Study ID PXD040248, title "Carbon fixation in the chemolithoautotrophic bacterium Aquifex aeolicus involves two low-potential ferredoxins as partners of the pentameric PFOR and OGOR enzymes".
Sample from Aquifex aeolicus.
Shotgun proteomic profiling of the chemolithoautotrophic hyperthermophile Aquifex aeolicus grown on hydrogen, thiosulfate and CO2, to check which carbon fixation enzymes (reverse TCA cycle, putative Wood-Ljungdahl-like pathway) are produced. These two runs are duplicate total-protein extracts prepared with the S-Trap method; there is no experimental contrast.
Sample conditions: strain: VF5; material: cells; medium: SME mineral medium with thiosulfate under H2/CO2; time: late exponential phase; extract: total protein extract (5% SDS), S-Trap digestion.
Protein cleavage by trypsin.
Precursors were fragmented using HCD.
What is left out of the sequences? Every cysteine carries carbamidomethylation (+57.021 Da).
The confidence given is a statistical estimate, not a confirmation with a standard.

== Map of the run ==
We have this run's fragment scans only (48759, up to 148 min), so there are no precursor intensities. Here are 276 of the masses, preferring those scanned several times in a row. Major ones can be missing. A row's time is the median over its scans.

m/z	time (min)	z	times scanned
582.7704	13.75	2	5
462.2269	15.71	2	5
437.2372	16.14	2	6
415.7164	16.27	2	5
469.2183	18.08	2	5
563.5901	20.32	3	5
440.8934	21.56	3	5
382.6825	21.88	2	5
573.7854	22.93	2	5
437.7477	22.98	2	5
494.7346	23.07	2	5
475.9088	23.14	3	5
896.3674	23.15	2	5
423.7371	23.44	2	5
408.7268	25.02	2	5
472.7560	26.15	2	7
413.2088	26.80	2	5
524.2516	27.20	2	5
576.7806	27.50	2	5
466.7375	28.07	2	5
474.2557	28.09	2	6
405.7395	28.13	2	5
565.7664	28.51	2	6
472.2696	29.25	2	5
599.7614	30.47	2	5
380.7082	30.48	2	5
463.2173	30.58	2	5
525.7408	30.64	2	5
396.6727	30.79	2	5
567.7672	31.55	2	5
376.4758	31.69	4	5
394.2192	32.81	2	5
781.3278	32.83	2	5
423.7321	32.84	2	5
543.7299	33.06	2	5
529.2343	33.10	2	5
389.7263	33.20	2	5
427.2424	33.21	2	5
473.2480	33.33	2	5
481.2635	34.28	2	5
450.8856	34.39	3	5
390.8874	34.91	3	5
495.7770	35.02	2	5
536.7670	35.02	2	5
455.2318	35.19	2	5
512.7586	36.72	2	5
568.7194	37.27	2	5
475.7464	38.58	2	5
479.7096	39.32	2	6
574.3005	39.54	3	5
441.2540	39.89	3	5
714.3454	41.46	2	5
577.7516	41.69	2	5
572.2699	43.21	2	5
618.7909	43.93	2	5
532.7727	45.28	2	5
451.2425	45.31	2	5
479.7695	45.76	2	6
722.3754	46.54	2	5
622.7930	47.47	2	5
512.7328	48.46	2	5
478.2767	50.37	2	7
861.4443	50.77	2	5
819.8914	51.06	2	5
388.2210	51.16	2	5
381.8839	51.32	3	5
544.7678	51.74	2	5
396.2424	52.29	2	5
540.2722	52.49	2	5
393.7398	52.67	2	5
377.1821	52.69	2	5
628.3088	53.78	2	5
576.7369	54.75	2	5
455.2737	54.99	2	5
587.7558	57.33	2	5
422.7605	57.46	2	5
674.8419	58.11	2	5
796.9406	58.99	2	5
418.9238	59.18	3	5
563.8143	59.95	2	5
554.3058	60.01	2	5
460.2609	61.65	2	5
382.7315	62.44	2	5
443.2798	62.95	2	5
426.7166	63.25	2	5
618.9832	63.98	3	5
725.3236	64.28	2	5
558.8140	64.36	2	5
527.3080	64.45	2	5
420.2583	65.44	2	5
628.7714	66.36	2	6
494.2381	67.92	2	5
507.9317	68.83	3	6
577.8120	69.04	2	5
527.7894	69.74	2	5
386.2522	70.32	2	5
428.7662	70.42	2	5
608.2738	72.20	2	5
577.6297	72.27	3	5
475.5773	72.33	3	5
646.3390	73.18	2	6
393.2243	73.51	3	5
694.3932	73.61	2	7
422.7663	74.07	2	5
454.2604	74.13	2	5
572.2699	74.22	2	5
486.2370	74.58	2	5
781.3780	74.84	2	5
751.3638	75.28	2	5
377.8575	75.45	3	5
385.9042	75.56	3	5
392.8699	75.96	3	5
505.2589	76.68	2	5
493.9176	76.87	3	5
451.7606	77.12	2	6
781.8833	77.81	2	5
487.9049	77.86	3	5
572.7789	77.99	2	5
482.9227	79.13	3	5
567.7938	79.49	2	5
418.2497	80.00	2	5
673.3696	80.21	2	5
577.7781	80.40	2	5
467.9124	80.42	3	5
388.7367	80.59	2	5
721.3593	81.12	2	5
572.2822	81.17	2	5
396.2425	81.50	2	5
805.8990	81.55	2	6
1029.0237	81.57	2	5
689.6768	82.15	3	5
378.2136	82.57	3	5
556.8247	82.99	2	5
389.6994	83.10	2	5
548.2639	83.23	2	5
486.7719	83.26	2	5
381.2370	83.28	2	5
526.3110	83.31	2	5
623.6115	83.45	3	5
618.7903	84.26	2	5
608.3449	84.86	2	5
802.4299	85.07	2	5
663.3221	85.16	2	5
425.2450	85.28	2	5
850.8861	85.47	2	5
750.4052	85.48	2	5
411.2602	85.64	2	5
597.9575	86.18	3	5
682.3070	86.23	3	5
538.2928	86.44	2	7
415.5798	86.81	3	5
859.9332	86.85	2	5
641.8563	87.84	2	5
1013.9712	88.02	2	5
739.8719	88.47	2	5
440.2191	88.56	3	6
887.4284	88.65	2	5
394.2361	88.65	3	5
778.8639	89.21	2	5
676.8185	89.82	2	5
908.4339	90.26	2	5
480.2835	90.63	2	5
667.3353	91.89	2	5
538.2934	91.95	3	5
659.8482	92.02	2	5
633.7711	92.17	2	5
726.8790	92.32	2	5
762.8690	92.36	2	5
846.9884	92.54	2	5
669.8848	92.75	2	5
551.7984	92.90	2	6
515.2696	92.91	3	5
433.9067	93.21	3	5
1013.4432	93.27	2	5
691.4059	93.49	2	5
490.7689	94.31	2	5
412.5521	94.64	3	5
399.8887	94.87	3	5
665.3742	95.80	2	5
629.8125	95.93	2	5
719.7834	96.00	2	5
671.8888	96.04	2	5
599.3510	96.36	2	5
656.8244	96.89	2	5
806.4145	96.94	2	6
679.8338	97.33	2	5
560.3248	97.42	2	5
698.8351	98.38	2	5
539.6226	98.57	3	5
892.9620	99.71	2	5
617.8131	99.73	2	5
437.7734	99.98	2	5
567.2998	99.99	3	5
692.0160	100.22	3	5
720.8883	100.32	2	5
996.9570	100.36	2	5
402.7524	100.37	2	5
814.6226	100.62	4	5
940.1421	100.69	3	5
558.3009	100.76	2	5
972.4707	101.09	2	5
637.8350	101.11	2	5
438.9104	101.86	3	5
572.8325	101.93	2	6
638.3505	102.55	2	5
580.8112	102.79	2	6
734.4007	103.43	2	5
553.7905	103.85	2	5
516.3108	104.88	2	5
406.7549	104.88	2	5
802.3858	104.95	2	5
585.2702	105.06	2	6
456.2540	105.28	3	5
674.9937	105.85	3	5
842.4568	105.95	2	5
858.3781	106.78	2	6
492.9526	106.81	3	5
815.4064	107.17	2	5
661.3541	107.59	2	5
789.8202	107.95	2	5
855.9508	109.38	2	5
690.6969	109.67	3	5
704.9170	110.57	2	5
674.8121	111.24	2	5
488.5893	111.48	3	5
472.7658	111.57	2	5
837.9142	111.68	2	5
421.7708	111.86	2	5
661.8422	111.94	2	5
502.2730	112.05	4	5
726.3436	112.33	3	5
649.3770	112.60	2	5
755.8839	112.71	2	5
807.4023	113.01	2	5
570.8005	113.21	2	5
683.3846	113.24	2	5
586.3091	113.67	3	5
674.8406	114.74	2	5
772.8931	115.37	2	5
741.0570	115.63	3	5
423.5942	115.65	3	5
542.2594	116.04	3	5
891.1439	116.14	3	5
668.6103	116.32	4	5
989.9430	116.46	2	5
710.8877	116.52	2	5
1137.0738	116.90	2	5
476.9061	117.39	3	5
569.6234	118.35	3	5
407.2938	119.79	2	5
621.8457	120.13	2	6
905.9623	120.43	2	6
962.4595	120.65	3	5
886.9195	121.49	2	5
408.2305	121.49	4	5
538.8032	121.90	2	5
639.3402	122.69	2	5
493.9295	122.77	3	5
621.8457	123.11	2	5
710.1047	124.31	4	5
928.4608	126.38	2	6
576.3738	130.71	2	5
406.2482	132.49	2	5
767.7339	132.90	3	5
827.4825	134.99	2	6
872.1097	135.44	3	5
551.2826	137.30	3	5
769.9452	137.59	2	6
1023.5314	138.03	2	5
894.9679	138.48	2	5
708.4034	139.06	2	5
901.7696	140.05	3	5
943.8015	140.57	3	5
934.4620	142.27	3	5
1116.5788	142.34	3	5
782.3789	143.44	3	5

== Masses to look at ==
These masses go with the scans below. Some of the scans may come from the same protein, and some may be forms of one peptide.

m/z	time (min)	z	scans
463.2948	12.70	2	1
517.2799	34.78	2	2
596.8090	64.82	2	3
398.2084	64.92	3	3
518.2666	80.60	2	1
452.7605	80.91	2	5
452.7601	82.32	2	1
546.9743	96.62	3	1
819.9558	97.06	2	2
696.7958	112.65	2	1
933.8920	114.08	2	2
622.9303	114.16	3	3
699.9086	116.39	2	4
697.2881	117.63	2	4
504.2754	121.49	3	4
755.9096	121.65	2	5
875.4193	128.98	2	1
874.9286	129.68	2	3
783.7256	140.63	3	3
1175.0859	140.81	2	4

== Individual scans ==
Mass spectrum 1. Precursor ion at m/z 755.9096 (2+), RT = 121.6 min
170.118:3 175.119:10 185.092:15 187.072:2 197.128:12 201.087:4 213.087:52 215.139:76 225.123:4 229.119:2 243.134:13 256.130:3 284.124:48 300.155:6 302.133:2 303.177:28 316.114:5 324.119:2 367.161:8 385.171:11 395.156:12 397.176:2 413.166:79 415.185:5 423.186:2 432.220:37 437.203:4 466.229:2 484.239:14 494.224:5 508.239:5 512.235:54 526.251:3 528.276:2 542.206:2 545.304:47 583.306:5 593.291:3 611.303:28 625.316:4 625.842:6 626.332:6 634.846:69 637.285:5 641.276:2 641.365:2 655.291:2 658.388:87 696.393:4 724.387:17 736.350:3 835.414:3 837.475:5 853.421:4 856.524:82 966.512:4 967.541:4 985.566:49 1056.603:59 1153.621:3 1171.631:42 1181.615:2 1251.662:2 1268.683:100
Candidates:
1) EIPDAEVVLIEQR, 99%
Source protein: Flavocytochrome C sulfide dehydrogenase (dhsU, O66598)
Ion assignments: y1 = 175.119 | y2 = 303.177 | y3 = 432.220 | y4 = 545.304 | y5 = 658.388 | y7 = 856.524 | y8 = 985.566 | y9 = 1056.603 | y10 = 1171.631 | y11 = 1268.683 | y11++ = 634.846 | b2 = 243.134 | b5 = 526.251 | b6 = 655.291 | b8 = 853.421 | b9 = 966.512 | y4-NH3 = 528.276 | y5-NH3 = 641.365 | y10-H2O = 1153.621 | y11-NH3 = 1251.662 | y11-H2O++ = 625.842 | y11-NH3++ = 626.332 | b2-H2O = 225.123 | b4-H2O = 437.203 | b5-H2O = 508.239 | b6-H2O = 637.285 | b7-H2O = 736.350 | b8-H2O = 835.414 | a2 = 215.139 | int. PD-CO = 185.092 | int. DA = 187.072 | int. AE = 201.087 | int. PD = 213.087 | int. EV = 229.119 | int. PDA = 284.124 | int. AEV = 300.155 | int. DAE = 316.114 | int. PDAE = 413.166 | int. DAEV = 415.185 | int. PDAEV = 512.235 | int. PDAEVV = 611.303

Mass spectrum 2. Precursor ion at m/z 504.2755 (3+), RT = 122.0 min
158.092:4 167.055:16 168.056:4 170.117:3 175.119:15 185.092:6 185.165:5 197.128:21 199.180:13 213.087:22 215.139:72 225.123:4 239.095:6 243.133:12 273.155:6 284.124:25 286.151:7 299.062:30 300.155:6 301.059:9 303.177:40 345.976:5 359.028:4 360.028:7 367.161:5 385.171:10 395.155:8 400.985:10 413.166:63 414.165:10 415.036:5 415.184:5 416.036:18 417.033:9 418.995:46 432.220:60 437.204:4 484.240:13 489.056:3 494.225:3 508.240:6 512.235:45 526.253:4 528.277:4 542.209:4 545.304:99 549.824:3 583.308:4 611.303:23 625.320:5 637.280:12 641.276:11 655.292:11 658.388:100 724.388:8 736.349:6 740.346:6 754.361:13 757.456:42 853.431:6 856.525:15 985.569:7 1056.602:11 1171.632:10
The same neutral mass as scan 1, in a different charge state and at about the same time. The peaks in common include that scan's y2, y3, y4, y5, y7, y8, y9 and y10.
Candidates:
1) EIPDAEVVLIEQR, 99%
Source protein: Flavocytochrome C sulfide dehydrogenase (dhsU, O66598)
Ion assignments: y1 = 175.119 | y2 = 303.177 | y3 = 432.220 | y4 = 545.304 | y4++ = 273.155 | y5 = 658.388 | y6 = 757.456 | y7 = 856.525 | y8 = 985.569 | y9 = 1056.602 | y10 = 1171.632 | b2 = 243.133 | b5 = 526.253 | b6 = 655.292 | b7 = 754.361 | b8 = 853.431 | y1-NH3 = 158.092 | y2-NH3 = 286.151 | y4-NH3 = 528.277 | b2-H2O = 225.123 | b4-H2O = 437.204 | b5-H2O = 508.240 | b6-H2O = 637.280 | b7-H2O = 736.349 | a2 = 215.139 | int. PD-CO = 185.092 | int. PD = 213.087 | int. PDA = 284.124 | int. AEV = 300.155 | int. PDAE = 413.166 | int. DAEV = 415.184 | int. PDAEV = 512.235 | int. PDAEVV = 611.303

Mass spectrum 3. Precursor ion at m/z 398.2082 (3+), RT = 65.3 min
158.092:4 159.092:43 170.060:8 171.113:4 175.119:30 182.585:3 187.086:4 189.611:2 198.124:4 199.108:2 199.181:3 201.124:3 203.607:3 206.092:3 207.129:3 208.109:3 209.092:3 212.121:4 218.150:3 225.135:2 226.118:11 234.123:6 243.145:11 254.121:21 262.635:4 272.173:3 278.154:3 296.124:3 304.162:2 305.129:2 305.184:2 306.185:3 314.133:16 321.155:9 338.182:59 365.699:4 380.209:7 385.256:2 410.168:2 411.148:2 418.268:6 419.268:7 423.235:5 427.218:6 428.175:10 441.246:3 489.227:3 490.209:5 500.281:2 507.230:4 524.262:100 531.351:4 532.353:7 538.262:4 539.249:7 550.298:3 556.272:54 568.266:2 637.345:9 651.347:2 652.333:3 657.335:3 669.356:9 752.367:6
Candidates:
1) KNPTDIWYR, 99%
Source protein: N(4)-bis(aminopropyl)spermidine synthase (bpsA, O67635)
Ion assignments: y1 = 175.119 | y2 = 338.182 | y3 = 524.262 | y3++ = 262.635 | y4 = 637.345 | y5 = 752.367 | y6++ = 427.218 | b2 = 243.145 | b4 = 441.246 | b5 = 556.272 | b6 = 669.356 | y1-NH3 = 158.092 | y2-NH3 = 321.155 | y3-NH3 = 507.230 | y3-NH3++ = 254.121 | b2-H2O = 225.135 | b2-NH3 = 226.118 | b4-H2O = 423.235 | b4-H2O++ = 212.121 | b5-H2O = 538.262 | b5-NH3 = 539.249 | b6-H2O = 651.347 | b6-NH3 = 652.333 | int. PT-CO = 171.113 | int. PT = 199.108 | int. PTD-H2O = 296.124 | int. PTD = 314.133 | int. NPTD = 428.175 | immonium W = 159.092

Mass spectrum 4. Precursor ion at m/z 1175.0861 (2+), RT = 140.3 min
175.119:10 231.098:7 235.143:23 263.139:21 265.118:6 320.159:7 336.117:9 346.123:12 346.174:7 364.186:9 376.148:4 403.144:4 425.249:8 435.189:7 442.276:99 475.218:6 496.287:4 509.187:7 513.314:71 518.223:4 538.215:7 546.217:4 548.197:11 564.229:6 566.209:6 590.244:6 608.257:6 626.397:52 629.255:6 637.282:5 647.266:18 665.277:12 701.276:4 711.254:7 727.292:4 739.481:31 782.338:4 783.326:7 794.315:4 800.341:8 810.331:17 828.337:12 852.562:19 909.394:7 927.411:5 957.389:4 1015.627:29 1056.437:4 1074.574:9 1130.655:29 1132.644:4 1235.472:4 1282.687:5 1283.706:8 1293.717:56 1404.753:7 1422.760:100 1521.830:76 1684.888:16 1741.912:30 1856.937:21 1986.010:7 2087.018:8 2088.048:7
Candidates:
1) VYTEDGYVEYDYLILAPGIR, 99%
Source protein: Flavocytochrome C sulfide dehydrogenase (dhsU, O66598)
Ion assignments: y1 = 175.119 | y4 = 442.276 | y5 = 513.314 | y6 = 626.397 | y7 = 739.481 | y8 = 852.562 | y9 = 1015.627 | y10 = 1130.655 | y11 = 1293.717 | y12 = 1422.760 | y13 = 1521.830 | y14 = 1684.888 | y15 = 1741.912 | y16 = 1856.937 | y18 = 2087.018 | b2 = 263.139 | b3 = 364.186 | b5 = 608.257 | b6 = 665.277 | b7 = 828.337 | b8 = 927.411 | y4-NH3 = 425.249 | y5-NH3 = 496.287 | y12-H2O = 1404.753 | b3-H2O = 346.174 | b4-H2O = 475.218 | b5-H2O = 590.244 | b6-H2O = 647.266 | b7-H2O = 810.331 | b8-H2O = 909.394 | a2 = 235.143 | a6 = 637.282 | a7 = 800.341 | int. TE = 231.098 | int. YT = 265.118 | int. GYV = 320.159 | int. DGY = 336.117 | int. TED = 346.123 | int. TEDG = 403.144 | int. DGYV = 435.189 | int. YTED = 509.187

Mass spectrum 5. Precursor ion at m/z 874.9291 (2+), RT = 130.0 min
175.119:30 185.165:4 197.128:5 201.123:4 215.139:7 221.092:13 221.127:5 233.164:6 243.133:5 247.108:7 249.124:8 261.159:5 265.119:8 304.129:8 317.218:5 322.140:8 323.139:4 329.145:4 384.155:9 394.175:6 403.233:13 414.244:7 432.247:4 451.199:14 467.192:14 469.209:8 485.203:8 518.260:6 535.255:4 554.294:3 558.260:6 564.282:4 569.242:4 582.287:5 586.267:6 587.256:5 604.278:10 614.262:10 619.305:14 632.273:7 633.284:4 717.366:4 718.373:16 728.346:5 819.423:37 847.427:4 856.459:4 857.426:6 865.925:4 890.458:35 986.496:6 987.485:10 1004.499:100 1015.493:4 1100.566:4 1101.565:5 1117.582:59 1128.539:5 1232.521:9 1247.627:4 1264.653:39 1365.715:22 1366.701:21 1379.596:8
Candidates:
1) YGYTFINATVTDIDR, 99%
Source protein: Flavocytochrome C sulfide dehydrogenase (dhsU, O66598)
Ion assignments: y1 = 175.119 | y3 = 403.233 | y4 = 518.260 | y5 = 619.305 | y6 = 718.373 | y7 = 819.423 | y8 = 890.458 | y9 = 1004.499 | y10 = 1117.582 | y11 = 1264.653 | y12 = 1365.715 | b2 = 221.092 | b3 = 384.155 | b4 = 485.203 | b5 = 632.273 | y9-H2O = 986.496 | y9-NH3 = 987.485 | y10-NH3 = 1100.566 | y11-NH3 = 1247.627 | b4-H2O = 467.192 | b5-H2O = 614.262 | a5 = 604.278 | prec-H2O++ = 865.925 | int. TV = 201.123 | int. TF-CO = 221.127 | int. FI-CO = 233.164 | int. YT-H2O = 247.108 | int. TF = 249.124 | int. FI = 261.159 | int. YT = 265.119 | int. GYT-H2O = 304.129 | int. GYT = 322.140 | int. GYTF = 469.209 | y10-NH3 isotope = 1101.565

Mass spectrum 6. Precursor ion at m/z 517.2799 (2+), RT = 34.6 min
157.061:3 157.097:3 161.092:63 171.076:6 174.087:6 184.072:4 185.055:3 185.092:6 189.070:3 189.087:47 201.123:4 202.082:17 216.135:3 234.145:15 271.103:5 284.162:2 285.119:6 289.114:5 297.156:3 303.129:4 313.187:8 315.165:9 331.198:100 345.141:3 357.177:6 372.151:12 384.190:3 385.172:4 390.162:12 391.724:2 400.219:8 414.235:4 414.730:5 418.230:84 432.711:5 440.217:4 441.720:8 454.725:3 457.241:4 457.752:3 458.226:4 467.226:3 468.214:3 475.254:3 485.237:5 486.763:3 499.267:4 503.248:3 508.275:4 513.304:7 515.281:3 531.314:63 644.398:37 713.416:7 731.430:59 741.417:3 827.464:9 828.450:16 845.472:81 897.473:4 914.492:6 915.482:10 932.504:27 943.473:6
Candidates:
1) TSNSLLSPSK, 99%
Source protein: Flavocytochrome C sulfide dehydrogenase (dhsU, O66598)
Ion assignments: y2 = 234.145 | y3 = 331.198 | y4 = 418.230 | y5 = 531.314 | y6 = 644.398 | y7 = 731.430 | y8 = 845.472 | y9 = 932.504 | b2 = 189.087 | b3 = 303.129 | b4 = 390.162 | b5 = 503.248 | y2-H2O = 216.135 | y3-H2O = 313.187 | y4-H2O = 400.219 | y5-H2O = 513.304 | y7-H2O = 713.416 | y8-H2O = 827.464 | y8-NH3 = 828.450 | y8-H2O++ = 414.235 | y8-NH3++ = 414.730 | y9-H2O = 914.492 | y9-NH3 = 915.482 | y9-H2O++ = 457.752 | b2-H2O = 171.076 | b3-H2O = 285.119 | b4-H2O = 372.151 | b5-H2O = 485.237 | a2 = 161.092 | a5 = 475.254 | prec-H2O++ = 508.275 | int. SP-CO = 157.097 | int. SN-CO = 174.087 | int. SN-H2O = 184.072 | int. SP = 185.092 | int. SL = 201.123 | int. SN = 202.082 | int. SNS-H2O = 271.103 | int. SNS = 289.114 | int. NSL-H2O = 297.156 | int. NSL = 315.165

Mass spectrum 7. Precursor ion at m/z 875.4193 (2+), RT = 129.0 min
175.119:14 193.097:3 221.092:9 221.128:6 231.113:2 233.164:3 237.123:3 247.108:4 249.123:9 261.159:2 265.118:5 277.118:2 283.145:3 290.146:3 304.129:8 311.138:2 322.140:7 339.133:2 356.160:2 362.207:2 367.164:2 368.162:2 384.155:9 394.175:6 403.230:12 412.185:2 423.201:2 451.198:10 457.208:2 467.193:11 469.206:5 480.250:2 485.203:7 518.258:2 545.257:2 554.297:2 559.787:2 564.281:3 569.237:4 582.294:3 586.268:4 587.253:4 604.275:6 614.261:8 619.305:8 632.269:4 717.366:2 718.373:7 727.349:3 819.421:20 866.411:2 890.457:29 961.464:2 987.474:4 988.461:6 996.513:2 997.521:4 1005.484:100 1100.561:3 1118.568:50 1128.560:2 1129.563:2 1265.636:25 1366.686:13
Compared with scan 5, this peptide measures about 0.98 Da heavier. Shared peaks include scan 5's b5, y1, y3, y4, y5, y6, y7 and y8. Moved by the same mass: that scan's y9 to 1005.484, y10 to 1118.568, y11 to 1265.636, y12 to 1366.686.
Candidates:
1) YGYTFIN(deam)ATVTDIDR, 99%
Source protein: Flavocytochrome C sulfide dehydrogenase (dhsU, O66598)
Ion assignments: y1 = 175.119 | y2 = 290.146 | y3 = 403.230 | y4 = 518.258 | y5 = 619.305 | y6 = 718.373 | y7 = 819.421 | y8 = 890.457 | y9 = 1005.484 | y10 = 1118.568 | y10++ = 559.787 | y11 = 1265.636 | y12 = 1366.686 | b2 = 221.092 | b3 = 384.155 | b4 = 485.203 | b5 = 632.269 | y9-H2O = 987.474 | y9-NH3 = 988.461 | y10-H2O = 1100.561 | b4-H2O = 467.193 | b5-H2O = 614.261 | b6-H2O = 727.349 | a2 = 193.097 | a3 = 356.160 | a4 = 457.208 | a5 = 604.275 | prec-H2O++ = 866.411 | int. TF-CO = 221.128 | int. TF-H2O = 231.113 | int. FI-CO = 233.164 | int. YT-CO = 237.123 | int. YT-H2O = 247.108 | int. TF = 249.123 | int. FI = 261.159 | int. YT = 265.118 | int. GYT-H2O = 304.129 | int. GYT = 322.140 | int. TFI = 362.207 | int. YTF-H2O = 394.175 | int. YTF = 412.185 | int. GYTF = 469.206

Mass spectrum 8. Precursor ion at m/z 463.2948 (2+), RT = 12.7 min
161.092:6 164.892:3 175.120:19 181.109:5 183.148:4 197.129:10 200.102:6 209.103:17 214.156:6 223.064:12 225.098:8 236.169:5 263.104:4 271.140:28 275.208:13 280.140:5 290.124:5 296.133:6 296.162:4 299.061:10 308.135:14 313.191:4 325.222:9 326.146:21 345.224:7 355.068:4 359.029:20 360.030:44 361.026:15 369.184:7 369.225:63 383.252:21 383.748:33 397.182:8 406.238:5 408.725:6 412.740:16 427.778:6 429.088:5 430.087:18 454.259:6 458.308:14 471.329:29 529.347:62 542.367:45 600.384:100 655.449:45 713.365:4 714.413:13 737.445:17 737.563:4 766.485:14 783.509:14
Candidates:
1) AAQIAPVKK, 99%
Source protein: N(4)-bis(aminopropyl)spermidine synthase (bpsA, O67635)
Ion assignments: y2 = 275.208 | y4 = 471.329 | y4++ = 236.169 | y5 = 542.367 | y6 = 655.449 | y7 = 783.509 | y8++ = 427.778 | b3 = 271.140 | y7-NH3 = 766.485 | y7-NH3++ = 383.748 | int. PVK = 325.222
Probably mixed in: TSHAAIVAR (2+, m/z 463.26): y1 = 175.120 | b3 = 326.146 | y3 = 345.224 | b4 = 397.182 | y4 = 458.308 | y5 = 529.347 | y6 = 600.384 | y7 = 737.445

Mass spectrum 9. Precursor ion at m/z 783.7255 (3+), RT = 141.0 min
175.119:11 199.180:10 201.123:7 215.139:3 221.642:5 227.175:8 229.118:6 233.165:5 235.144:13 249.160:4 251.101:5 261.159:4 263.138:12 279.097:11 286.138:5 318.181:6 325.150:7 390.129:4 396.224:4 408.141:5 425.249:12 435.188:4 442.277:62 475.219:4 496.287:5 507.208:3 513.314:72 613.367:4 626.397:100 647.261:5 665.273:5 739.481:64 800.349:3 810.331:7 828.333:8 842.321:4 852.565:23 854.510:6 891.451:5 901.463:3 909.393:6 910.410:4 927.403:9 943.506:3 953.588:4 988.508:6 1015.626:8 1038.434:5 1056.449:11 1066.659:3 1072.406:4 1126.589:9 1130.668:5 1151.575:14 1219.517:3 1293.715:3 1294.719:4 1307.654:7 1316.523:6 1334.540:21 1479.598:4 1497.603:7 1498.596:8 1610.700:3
The same neutral mass as scan 4, in a different charge state. The peaks in common include that scan's y1, y4, y5, y6, y7, y8, y9 and y11.
Candidates:
1) VYTEDGYVEYDYLILAPGIR, 99%
Source protein: Flavocytochrome C sulfide dehydrogenase (dhsU, O66598)
Ion assignments: y1 = 175.119 | y4 = 442.277 | y4++ = 221.642 | y5 = 513.314 | y6 = 626.397 | y7 = 739.481 | y8 = 852.565 | y9 = 1015.626 | y11 = 1293.715 | b2 = 263.138 | b6 = 665.273 | b7 = 828.333 | b8 = 927.403 | b9 = 1056.449 | b10 = 1219.517 | b11 = 1334.540 | b12 = 1497.603 | b13 = 1610.700 | y4-NH3 = 425.249 | y5-NH3 = 496.287 | b4-H2O = 475.219 | b6-H2O = 647.261 | b7-H2O = 810.331 | b8-H2O = 909.393 | b9-H2O = 1038.434 | b11-H2O = 1316.523 | b12-H2O = 1479.598 | a2 = 235.144 | a7 = 800.349 | int. LI-CO = 199.180 | int. VE-CO = 201.123 | int. LI = 227.175 | int. VE = 229.118 | int. YD-CO = 251.101 | int. YD = 279.097 | int. EYD-H2O = 390.129 | int. EYD = 408.141 | int. DGYV = 435.188 | int. VEYD = 507.208 | y11 isotope = 1294.719 | b12 isotope = 1498.596

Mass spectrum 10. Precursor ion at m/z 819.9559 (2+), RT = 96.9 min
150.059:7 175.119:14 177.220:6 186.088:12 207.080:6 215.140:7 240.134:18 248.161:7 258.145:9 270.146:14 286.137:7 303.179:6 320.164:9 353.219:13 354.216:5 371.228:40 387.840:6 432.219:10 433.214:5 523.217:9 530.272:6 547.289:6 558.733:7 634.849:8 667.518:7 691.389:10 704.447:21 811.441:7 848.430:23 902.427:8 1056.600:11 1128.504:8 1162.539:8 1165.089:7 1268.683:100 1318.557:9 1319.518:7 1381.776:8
Relative to scan 2, the neutral mass is about 128.09 Da heavier. Recurring here: that scan's y1, y2, y3 and y9. Shifted by that mass: that scan's b2 to 371.228 (b3 here).
Candidates:
1) KEIPDAEVVLIEQR, 90%
Source protein: Flavocytochrome C sulfide dehydrogenase (dhsU, O66598)
Ion assignments: y1 = 175.119 | y2 = 303.179 | y3 = 432.219 | y9 = 1056.600 | y11 = 1268.683 | y11++ = 634.849 | y12 = 1381.776 | y12++ = 691.389 | b2 = 258.145 | b3 = 371.228 | b2-H2O = 240.134 | b3-H2O = 353.219 | b8-NH3++ = 433.214 | prec-NH3++ = 811.441

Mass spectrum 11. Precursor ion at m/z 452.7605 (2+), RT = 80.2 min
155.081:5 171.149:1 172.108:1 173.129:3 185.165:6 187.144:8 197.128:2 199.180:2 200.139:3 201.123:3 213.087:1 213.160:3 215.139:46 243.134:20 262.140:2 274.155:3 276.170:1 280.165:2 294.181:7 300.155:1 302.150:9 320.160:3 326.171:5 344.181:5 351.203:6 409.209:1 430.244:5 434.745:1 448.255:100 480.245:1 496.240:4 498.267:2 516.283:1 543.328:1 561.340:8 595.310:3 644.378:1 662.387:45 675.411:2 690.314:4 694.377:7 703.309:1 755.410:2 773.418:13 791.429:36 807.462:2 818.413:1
Candidates:
1) IETLPGFK, 99%
Source protein: N(4)-bis(aminopropyl)spermidine synthase (bpsA, O67635)
Ion assignments: y2 = 294.181 | y3 = 351.203 | y4 = 448.255 | y5 = 561.340 | y6 = 662.387 | y7 = 791.429 | b2 = 243.134 | b3 = 344.181 | y2-H2O = 276.170 | y4-H2O = 430.244 | y6-H2O = 644.378 | y7-H2O = 773.418 | b3-H2O = 326.171 | a2 = 215.139 | int. PG = 155.081 | int. PGF = 302.150

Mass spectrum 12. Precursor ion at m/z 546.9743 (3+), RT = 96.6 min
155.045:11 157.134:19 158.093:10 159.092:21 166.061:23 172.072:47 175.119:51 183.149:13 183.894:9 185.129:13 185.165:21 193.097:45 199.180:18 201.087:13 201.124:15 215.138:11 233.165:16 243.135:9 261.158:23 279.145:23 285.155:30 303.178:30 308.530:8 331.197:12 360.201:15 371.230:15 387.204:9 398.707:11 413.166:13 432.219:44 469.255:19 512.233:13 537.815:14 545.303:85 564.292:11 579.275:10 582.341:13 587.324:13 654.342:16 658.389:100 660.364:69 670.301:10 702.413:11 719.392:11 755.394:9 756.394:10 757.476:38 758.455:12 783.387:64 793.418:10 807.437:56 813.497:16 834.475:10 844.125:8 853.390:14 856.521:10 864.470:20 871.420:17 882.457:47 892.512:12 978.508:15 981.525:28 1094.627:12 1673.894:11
Same neutral mass as scan 10, at another charge and at about the same time. Shared peaks include that scan's b3, y1, y2 and y3.
Candidates:
1) KEIPDAEVVLIEQR, 99%
Source protein: Flavocytochrome C sulfide dehydrogenase (dhsU, O66598)
Ion assignments: y1 = 175.119 | y2 = 303.178 | y3 = 432.219 | y4 = 545.303 | y5 = 658.389 | y7 = 856.521 | b3 = 371.230 | b6 = 654.342 | b7 = 783.387 | b8 = 882.457 | b9 = 981.525 | y1-NH3 = 158.093 | b12-NH3++ = 660.364 | a7 = 755.394 | int. AE = 201.087 | int. EI-CO = 215.138 | int. EI = 243.135 | int. PDAE = 413.166 | int. PDAEV = 512.233

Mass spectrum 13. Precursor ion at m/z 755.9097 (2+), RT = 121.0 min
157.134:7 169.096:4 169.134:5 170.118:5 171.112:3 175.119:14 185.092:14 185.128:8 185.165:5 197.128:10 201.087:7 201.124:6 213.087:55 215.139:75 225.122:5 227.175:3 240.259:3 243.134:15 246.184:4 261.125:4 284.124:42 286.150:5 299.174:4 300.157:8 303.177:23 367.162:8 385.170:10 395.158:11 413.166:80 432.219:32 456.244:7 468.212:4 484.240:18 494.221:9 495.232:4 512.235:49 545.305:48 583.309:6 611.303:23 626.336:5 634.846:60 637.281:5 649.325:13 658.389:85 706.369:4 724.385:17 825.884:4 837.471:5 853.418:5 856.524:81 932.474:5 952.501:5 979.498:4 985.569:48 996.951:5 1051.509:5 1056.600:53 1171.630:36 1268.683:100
Same neutral mass as scan 2, at another charge. Recurring here: scan 2's y2, y3, y4, y5, y7, y8, y9 and y10.
Candidates:
1) EIPDAEVVLIEQR, 99%
Source protein: Flavocytochrome C sulfide dehydrogenase (dhsU, O66598)
Ion assignments: y1 = 175.119 | y2 = 303.177 | y3 = 432.219 | y4 = 545.305 | y5 = 658.389 | y7 = 856.524 | y8 = 985.569 | y9 = 1056.600 | y10 = 1171.630 | y11 = 1268.683 | y11++ = 634.846 | b2 = 243.134 | y2-NH3 = 286.150 | y11-NH3++ = 626.336 | b2-H2O = 225.122 | b6-H2O = 637.281 | a2 = 215.139 | int. PD-CO = 185.092 | int. AE = 201.087 | int. PD = 213.087 | int. LI = 227.175 | int. PDA = 284.124 | int. AEV = 300.157 | int. PDAE = 413.166 | int. PDAEV = 512.235 | int. PDAEVV = 611.303

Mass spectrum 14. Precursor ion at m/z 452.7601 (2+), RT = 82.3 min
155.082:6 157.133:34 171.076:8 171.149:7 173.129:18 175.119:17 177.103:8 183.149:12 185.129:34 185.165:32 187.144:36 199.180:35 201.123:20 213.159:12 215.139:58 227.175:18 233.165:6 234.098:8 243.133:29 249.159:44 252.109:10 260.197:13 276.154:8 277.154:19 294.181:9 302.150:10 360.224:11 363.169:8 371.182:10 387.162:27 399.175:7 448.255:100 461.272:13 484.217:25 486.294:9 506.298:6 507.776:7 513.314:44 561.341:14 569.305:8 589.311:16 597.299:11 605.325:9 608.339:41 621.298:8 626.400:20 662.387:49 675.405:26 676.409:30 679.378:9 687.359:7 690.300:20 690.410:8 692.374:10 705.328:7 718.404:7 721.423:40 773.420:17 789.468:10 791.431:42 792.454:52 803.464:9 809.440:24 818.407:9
The same precursor as scan 11, but 2 min later. Shared peaks include scan 11's b2, y2, y4, y5, y6 and y7.
Candidates:
1) IETLPGFK, 99%
Source protein: N(4)-bis(aminopropyl)spermidine synthase (bpsA, O67635)
Ion assignments: y2 = 294.181 | y4 = 448.255 | y5 = 561.341 | y6 = 662.387 | y7 = 791.431 | b2 = 243.133 | y2-NH3 = 277.154 | y7-H2O = 773.420 | a2 = 215.139 | int. PGF = 302.150
Probably mixed in: IALFTNVK (2+, m/z 453.28): b2 = 185.129 | y3 = 360.224 | y4 = 461.272 | y5 = 608.339 | y6 = 721.423

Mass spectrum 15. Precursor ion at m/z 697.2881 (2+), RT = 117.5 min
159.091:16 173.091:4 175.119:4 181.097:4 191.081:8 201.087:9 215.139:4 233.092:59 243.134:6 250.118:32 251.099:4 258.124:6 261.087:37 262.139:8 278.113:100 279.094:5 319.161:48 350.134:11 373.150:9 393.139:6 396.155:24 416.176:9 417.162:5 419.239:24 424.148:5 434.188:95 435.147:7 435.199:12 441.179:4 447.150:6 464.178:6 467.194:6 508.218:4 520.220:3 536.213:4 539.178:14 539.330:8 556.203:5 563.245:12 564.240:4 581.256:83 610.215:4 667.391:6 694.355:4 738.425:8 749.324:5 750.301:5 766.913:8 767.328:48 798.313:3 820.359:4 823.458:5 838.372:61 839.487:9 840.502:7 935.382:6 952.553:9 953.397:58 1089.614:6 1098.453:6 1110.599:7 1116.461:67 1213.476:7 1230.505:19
Candidates:
1) YNYDAWFN(deam)GDK, 99%
Source protein: Flavocytochrome C sulfide dehydrogenase (dhsU, O66598)
Ion assignments: y2 = 262.139 | y3 = 319.161 | y4 = 434.188 | y5 = 581.256 | y6 = 767.328 | y7 = 838.372 | y8 = 953.397 | y9 = 1116.461 | y10 = 1230.505 | b2 = 278.113 | b3 = 441.179 | b4 = 556.203 | y4-H2O = 416.176 | y4-NH3 = 417.162 | y5-H2O = 563.245 | y6-H2O = 749.324 | y6-NH3 = 750.301 | y7-H2O = 820.359 | y8-H2O = 935.382 | y9-H2O = 1098.453 | y10-NH3 = 1213.476 | b2-NH3 = 261.087 | b3-NH3 = 424.148 | b4-NH3 = 539.178 | b5-NH3 = 610.215 | a2 = 250.118 | int. AW = 258.124 | int. YDA = 350.134 | int. DAW = 373.150 | int. NYD = 393.139 | int. FN(deam)GD = 435.147 | int. NYDA = 464.178 | int. DAWF = 520.220 | int. YDAW = 536.213 | immonium W = 159.091

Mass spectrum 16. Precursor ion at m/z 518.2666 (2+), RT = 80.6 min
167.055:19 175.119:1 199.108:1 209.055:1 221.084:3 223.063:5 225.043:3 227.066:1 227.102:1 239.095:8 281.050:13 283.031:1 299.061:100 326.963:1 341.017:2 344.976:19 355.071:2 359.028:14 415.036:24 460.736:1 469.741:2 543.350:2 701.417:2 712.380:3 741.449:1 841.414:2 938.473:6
Candidates:
1) PPETFAAFR, 85%
Source protein: N(4)-bis(aminopropyl)spermidine synthase (bpsA, O67635)
Ion assignments: y1 = 175.119 | y6 = 712.380 | y7 = 841.414 | y8 = 938.473 | y8++ = 469.741 | y8-H2O++ = 460.736

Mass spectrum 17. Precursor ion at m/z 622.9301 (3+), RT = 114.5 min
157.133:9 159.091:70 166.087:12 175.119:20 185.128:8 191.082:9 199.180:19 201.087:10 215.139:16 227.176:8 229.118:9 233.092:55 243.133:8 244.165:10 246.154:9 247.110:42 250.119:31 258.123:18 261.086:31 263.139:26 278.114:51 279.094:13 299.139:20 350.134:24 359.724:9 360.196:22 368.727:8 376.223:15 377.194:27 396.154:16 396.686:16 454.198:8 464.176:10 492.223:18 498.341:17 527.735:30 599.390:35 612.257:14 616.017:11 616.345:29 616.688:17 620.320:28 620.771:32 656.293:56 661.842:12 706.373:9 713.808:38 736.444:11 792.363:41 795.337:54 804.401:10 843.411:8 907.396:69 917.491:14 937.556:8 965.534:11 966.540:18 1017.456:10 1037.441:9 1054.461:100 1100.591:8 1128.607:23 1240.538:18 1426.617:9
Compared with scan 15, the neutral mass is about 473.21 Da heavier. Shared peaks include scan 15's b2. Moved by the same mass: that scan's y3 to 792.363 (y7 here), y4 to 907.396 (y8 here), y5 to 1054.461 (y9 here), y6 to 1240.538 (y10 here), y8 to 1426.617 (y12 here).
Candidates:
1) YNYDAWFN(deam)GDKDMAR, 99%
Source protein: Flavocytochrome C sulfide dehydrogenase (dhsU, O66598)
Ion assignments: y1 = 175.119 | y2 = 246.154 | y3 = 377.194 | y4 = 492.223 | y5 = 620.320 | y7 = 792.363 | y7++ = 396.686 | y8 = 907.396 | y8++ = 454.198 | y9 = 1054.461 | y9++ = 527.735 | y10 = 1240.538 | y10++ = 620.771 | y11++ = 656.293 | y12 = 1426.617 | y12++ = 713.808 | y13++ = 795.337 | b2 = 278.114 | y9-NH3 = 1037.441 | y10-NH3++ = 612.257 | b2-NH3 = 261.086 | a2 = 250.119 | int. AW = 258.123 | int. YDA = 350.134 | int. NYDA = 464.176 | immonium W = 159.091

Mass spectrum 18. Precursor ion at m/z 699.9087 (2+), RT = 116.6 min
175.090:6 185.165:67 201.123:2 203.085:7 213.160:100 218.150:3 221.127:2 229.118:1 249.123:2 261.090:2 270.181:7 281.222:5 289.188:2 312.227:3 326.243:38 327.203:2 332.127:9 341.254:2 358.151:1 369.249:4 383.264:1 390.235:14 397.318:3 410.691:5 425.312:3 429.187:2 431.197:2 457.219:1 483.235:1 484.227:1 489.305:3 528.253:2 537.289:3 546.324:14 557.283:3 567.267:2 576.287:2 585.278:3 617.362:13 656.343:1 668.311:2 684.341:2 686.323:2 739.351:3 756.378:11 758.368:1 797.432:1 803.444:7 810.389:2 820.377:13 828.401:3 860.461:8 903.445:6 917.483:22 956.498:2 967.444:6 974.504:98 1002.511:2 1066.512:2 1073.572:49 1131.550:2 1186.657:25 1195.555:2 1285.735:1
Candidates:
1) IVIVGGGWAGVTAAK, 99%
Source protein: Flavocytochrome C sulfide dehydrogenase (dhsU, O66598)
Ion assignments: y2 = 218.150 | y3 = 289.188 | y4 = 390.235 | y5 = 489.305 | y6 = 546.324 | y7 = 617.362 | y8 = 803.444 | y9 = 860.461 | y10 = 917.483 | y11 = 974.504 | y12 = 1073.572 | y12++ = 537.289 | y13 = 1186.657 | y14 = 1285.735 | b2 = 213.160 | b3 = 326.243 | b4 = 425.312 | y2-NH3 = 201.123 | y11-H2O = 956.498 | a2 = 185.165 | a4 = 397.318 | int. IVG = 270.181 | int. VIV = 312.227 | int. IVGG = 327.203 | int. GGGW = 358.151 | int. VIVG = 369.249

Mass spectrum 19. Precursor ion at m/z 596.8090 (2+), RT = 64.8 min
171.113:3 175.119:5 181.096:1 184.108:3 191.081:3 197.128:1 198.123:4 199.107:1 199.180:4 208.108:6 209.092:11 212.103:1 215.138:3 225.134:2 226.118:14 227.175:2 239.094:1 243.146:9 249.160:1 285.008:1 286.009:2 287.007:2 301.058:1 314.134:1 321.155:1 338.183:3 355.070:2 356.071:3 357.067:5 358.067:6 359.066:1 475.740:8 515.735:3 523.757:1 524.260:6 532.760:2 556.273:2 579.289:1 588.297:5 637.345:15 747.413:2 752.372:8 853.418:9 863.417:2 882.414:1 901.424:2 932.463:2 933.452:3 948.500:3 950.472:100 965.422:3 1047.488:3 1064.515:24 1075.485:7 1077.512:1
Same neutral mass as scan 3, in a different charge state and at about the same time. The peaks in common include scan 3's b2, b5, y1, y2, y3, y4 and y5.
Candidates:
1) KNPTDIWYR, 99%
Source protein: N(4)-bis(aminopropyl)spermidine synthase (bpsA, O67635)
Ion assignments: y1 = 175.119 | y2 = 338.183 | y3 = 524.260 | y4 = 637.345 | y5 = 752.372 | y6 = 853.418 | y7 = 950.472 | y7++ = 475.740 | y8 = 1064.515 | y8++ = 532.760 | b2 = 243.146 | b5 = 556.273 | y2-NH3 = 321.155 | y7-H2O = 932.463 | y7-NH3 = 933.452 | y8-NH3 = 1047.488 | y8-H2O++ = 523.757 | b2-H2O = 225.134 | b2-NH3 = 226.118 | prec-NH3++ = 588.297 | int. PT-CO = 171.113 | int. PT-H2O = 181.096 | int. NP-CO = 184.108 | int. PT = 199.107 | int. NP = 212.103 | int. PTD = 314.134

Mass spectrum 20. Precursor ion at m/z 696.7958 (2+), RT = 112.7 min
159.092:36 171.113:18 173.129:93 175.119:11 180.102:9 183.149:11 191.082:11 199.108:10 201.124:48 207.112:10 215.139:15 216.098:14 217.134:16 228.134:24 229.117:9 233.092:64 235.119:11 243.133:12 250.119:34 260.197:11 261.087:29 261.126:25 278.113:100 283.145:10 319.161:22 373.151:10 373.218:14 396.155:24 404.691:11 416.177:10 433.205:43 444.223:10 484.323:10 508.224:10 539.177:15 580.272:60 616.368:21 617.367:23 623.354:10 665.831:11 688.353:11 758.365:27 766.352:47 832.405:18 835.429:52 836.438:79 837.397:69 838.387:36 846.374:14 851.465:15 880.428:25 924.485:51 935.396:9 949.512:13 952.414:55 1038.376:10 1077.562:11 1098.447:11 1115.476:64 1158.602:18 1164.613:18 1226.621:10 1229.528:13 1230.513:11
Against scan 15, this peptide measures about 0.98 Da lighter. The peaks in common include scan 15's b2 and y3. Shifted by that mass: that scan's y4 to 433.205, y5 to 580.272, y6 to 766.352, y8 to 952.414, y9 to 1115.476.
Candidates:
1) YNYDAWFNGDK, 99%
Source protein: Flavocytochrome C sulfide dehydrogenase (dhsU, O66598)
Ion assignments: y3 = 319.161 | y4 = 433.205 | y5 = 580.272 | y6 = 766.352 | y8 = 952.414 | y9 = 1115.476 | y10 = 1229.528 | b2 = 278.113 | y4-NH3 = 416.177 | y8-NH3 = 935.396 | y9-NH3 = 1098.447 | b2-NH3 = 261.087 | b4-NH3 = 539.177 | a2 = 250.119 | int. DAW = 373.151 | immonium W = 159.092

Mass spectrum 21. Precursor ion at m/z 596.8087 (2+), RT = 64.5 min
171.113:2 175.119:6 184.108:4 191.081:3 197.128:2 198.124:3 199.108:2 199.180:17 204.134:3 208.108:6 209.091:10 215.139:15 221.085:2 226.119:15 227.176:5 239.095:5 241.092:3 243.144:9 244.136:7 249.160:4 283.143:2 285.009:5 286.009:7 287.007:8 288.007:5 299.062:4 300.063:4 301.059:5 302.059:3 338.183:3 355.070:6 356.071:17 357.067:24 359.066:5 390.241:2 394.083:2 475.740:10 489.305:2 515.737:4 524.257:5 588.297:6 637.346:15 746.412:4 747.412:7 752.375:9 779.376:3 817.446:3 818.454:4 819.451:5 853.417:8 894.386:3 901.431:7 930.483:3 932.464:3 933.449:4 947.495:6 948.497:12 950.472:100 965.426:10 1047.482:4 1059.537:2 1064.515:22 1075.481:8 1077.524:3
Same neutral mass as scan 3, in a different charge state. Shared peaks include that scan's b2, y1, y2, y3, y4 and y5.
Candidates:
1) KNPTDIWYR, 99%
Source protein: N(4)-bis(aminopropyl)spermidine synthase (bpsA, O67635)
Ion assignments: y1 = 175.119 | y2 = 338.183 | y3 = 524.257 | y4 = 637.346 | y5 = 752.375 | y6 = 853.417 | y7 = 950.472 | y7++ = 475.740 | y8 = 1064.515 | b2 = 243.144 | y7-H2O = 932.464 | y7-NH3 = 933.449 | y8-NH3 = 1047.482 | b2-NH3 = 226.119 | prec-NH3++ = 588.297 | int. PT-CO = 171.113 | int. PT = 199.108

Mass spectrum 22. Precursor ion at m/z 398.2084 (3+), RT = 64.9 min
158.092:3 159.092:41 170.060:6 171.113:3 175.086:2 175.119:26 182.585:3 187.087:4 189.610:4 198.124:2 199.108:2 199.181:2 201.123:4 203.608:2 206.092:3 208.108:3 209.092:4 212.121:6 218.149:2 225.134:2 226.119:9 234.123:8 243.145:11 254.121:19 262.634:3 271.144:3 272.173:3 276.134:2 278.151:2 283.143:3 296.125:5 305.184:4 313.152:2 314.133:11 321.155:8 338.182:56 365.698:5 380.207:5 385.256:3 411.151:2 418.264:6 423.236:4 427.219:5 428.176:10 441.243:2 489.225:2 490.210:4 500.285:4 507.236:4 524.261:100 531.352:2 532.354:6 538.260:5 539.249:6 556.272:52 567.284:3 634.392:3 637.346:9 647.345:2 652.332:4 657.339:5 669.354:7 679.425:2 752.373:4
The same neutral mass as scan 19, in a different charge state and at about the same time. Shared peaks include scan 19's b2, b5, y1, y2, y3, y4 and y5.
Candidates:
1) KNPTDIWYR, 99%
Source protein: N(4)-bis(aminopropyl)spermidine synthase (bpsA, O67635)
Ion assignments: y1 = 175.119 | y2 = 338.182 | y3 = 524.261 | y3++ = 262.634 | y4 = 637.346 | y5 = 752.373 | b2 = 243.145 | b4 = 441.243 | b5 = 556.272 | b6 = 669.354 | y1-NH3 = 158.092 | y2-NH3 = 321.155 | y3-NH3 = 507.236 | y3-NH3++ = 254.121 | b2-H2O = 225.134 | b2-NH3 = 226.119 | b4-H2O = 423.236 | b4-H2O++ = 212.121 | b5-H2O = 538.260 | b5-NH3 = 539.249 | b6-NH3 = 652.332 | int. PT-CO = 171.113 | int. PT = 199.108 | int. PTD-H2O = 296.125 | int. NPT = 313.152 | int. PTD = 314.133 | int. PTDI = 427.219 | int. NPTD = 428.176 | immonium W = 159.092

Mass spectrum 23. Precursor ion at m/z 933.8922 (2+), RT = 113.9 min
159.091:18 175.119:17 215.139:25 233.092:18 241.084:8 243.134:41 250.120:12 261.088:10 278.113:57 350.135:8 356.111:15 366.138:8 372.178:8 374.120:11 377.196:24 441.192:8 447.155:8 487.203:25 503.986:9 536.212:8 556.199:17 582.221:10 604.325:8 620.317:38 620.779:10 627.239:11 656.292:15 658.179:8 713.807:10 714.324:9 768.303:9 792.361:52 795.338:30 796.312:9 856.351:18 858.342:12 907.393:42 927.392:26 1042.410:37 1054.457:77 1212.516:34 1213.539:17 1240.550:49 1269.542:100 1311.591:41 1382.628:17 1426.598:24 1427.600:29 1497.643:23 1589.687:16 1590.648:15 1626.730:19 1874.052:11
The same neutral mass as scan 17, in a different charge state. Recurring here: scan 17's y8, y9, y10, y10++, y11++, y12, y12++ and y13++.
Candidates:
1) YNYDAWFN(deam)GDKDMAR, 99%
Source protein: Flavocytochrome C sulfide dehydrogenase (dhsU, O66598)
Ion assignments: y1 = 175.119 | y3 = 377.196 | y5 = 620.317 | y7 = 792.361 | y8 = 907.393 | y9 = 1054.457 | y10 = 1240.550 | y10++ = 620.779 | y11 = 1311.591 | y11++ = 656.292 | y12 = 1426.598 | y12++ = 713.807 | y13 = 1589.687 | y13++ = 795.338 | b2 = 278.113 | b4 = 556.199 | b5 = 627.239 | b2-NH3 = 261.088 | a2 = 250.120 | int. YDA = 350.135 | int. YDAW = 536.212 | immonium W = 159.091 | y12 isotope = 1427.600

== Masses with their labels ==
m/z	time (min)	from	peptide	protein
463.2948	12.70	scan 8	AAQIAPVKK	bpsA
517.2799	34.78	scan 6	TSNSLLSPSK	dhsU
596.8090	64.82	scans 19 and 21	KNPTDIWYR	bpsA
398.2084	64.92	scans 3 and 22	KNPTDIWYR	bpsA
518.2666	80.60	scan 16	PPETFAAFR	bpsA
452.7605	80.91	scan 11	IETLPGFK	bpsA
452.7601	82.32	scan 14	IETLPGFK	bpsA
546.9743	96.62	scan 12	KEIPDAEVVLIEQR	dhsU
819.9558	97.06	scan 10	KEIPDAEVVLIEQR	dhsU
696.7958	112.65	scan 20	YNYDAWFNGDK	dhsU
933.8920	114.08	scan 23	YNYDAWFN(deam)GDKDMAR	dhsU
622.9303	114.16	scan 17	YNYDAWFN(deam)GDKDMAR	dhsU
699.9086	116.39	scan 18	IVIVGGGWAGVTAAK	dhsU
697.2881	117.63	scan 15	YNYDAWFN(deam)GDK	dhsU
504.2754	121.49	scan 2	EIPDAEVVLIEQR	dhsU
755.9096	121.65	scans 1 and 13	EIPDAEVVLIEQR	dhsU
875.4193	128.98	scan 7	YGYTFIN(deam)ATVTDIDR	dhsU
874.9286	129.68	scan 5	YGYTFINATVTDIDR	dhsU
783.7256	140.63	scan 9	VYTEDGYVEYDYLILAPGIR	dhsU
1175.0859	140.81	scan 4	VYTEDGYVEYDYLILAPGIR	dhsU

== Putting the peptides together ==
- Scans 1, 2, 4, 5, 6, 7, 9, 10, 12, 13, 15, 17, 18, 20 and 23: 8 peptides of Flavocytochrome C sulfide dehydrogenase (dhsU, O66598). These scans cover residues 32-41, 45-59, 63-76, 109-123 and 128-162 of its 436 residues.
- Scans 3, 8, 11, 14, 16, 19, 21 and 22: 4 peptides of N(4)-bis(aminopropyl)spermidine synthase (bpsA, O67635). These scans cover residues 231-239, 306-322 and 328-335 of its 355 residues.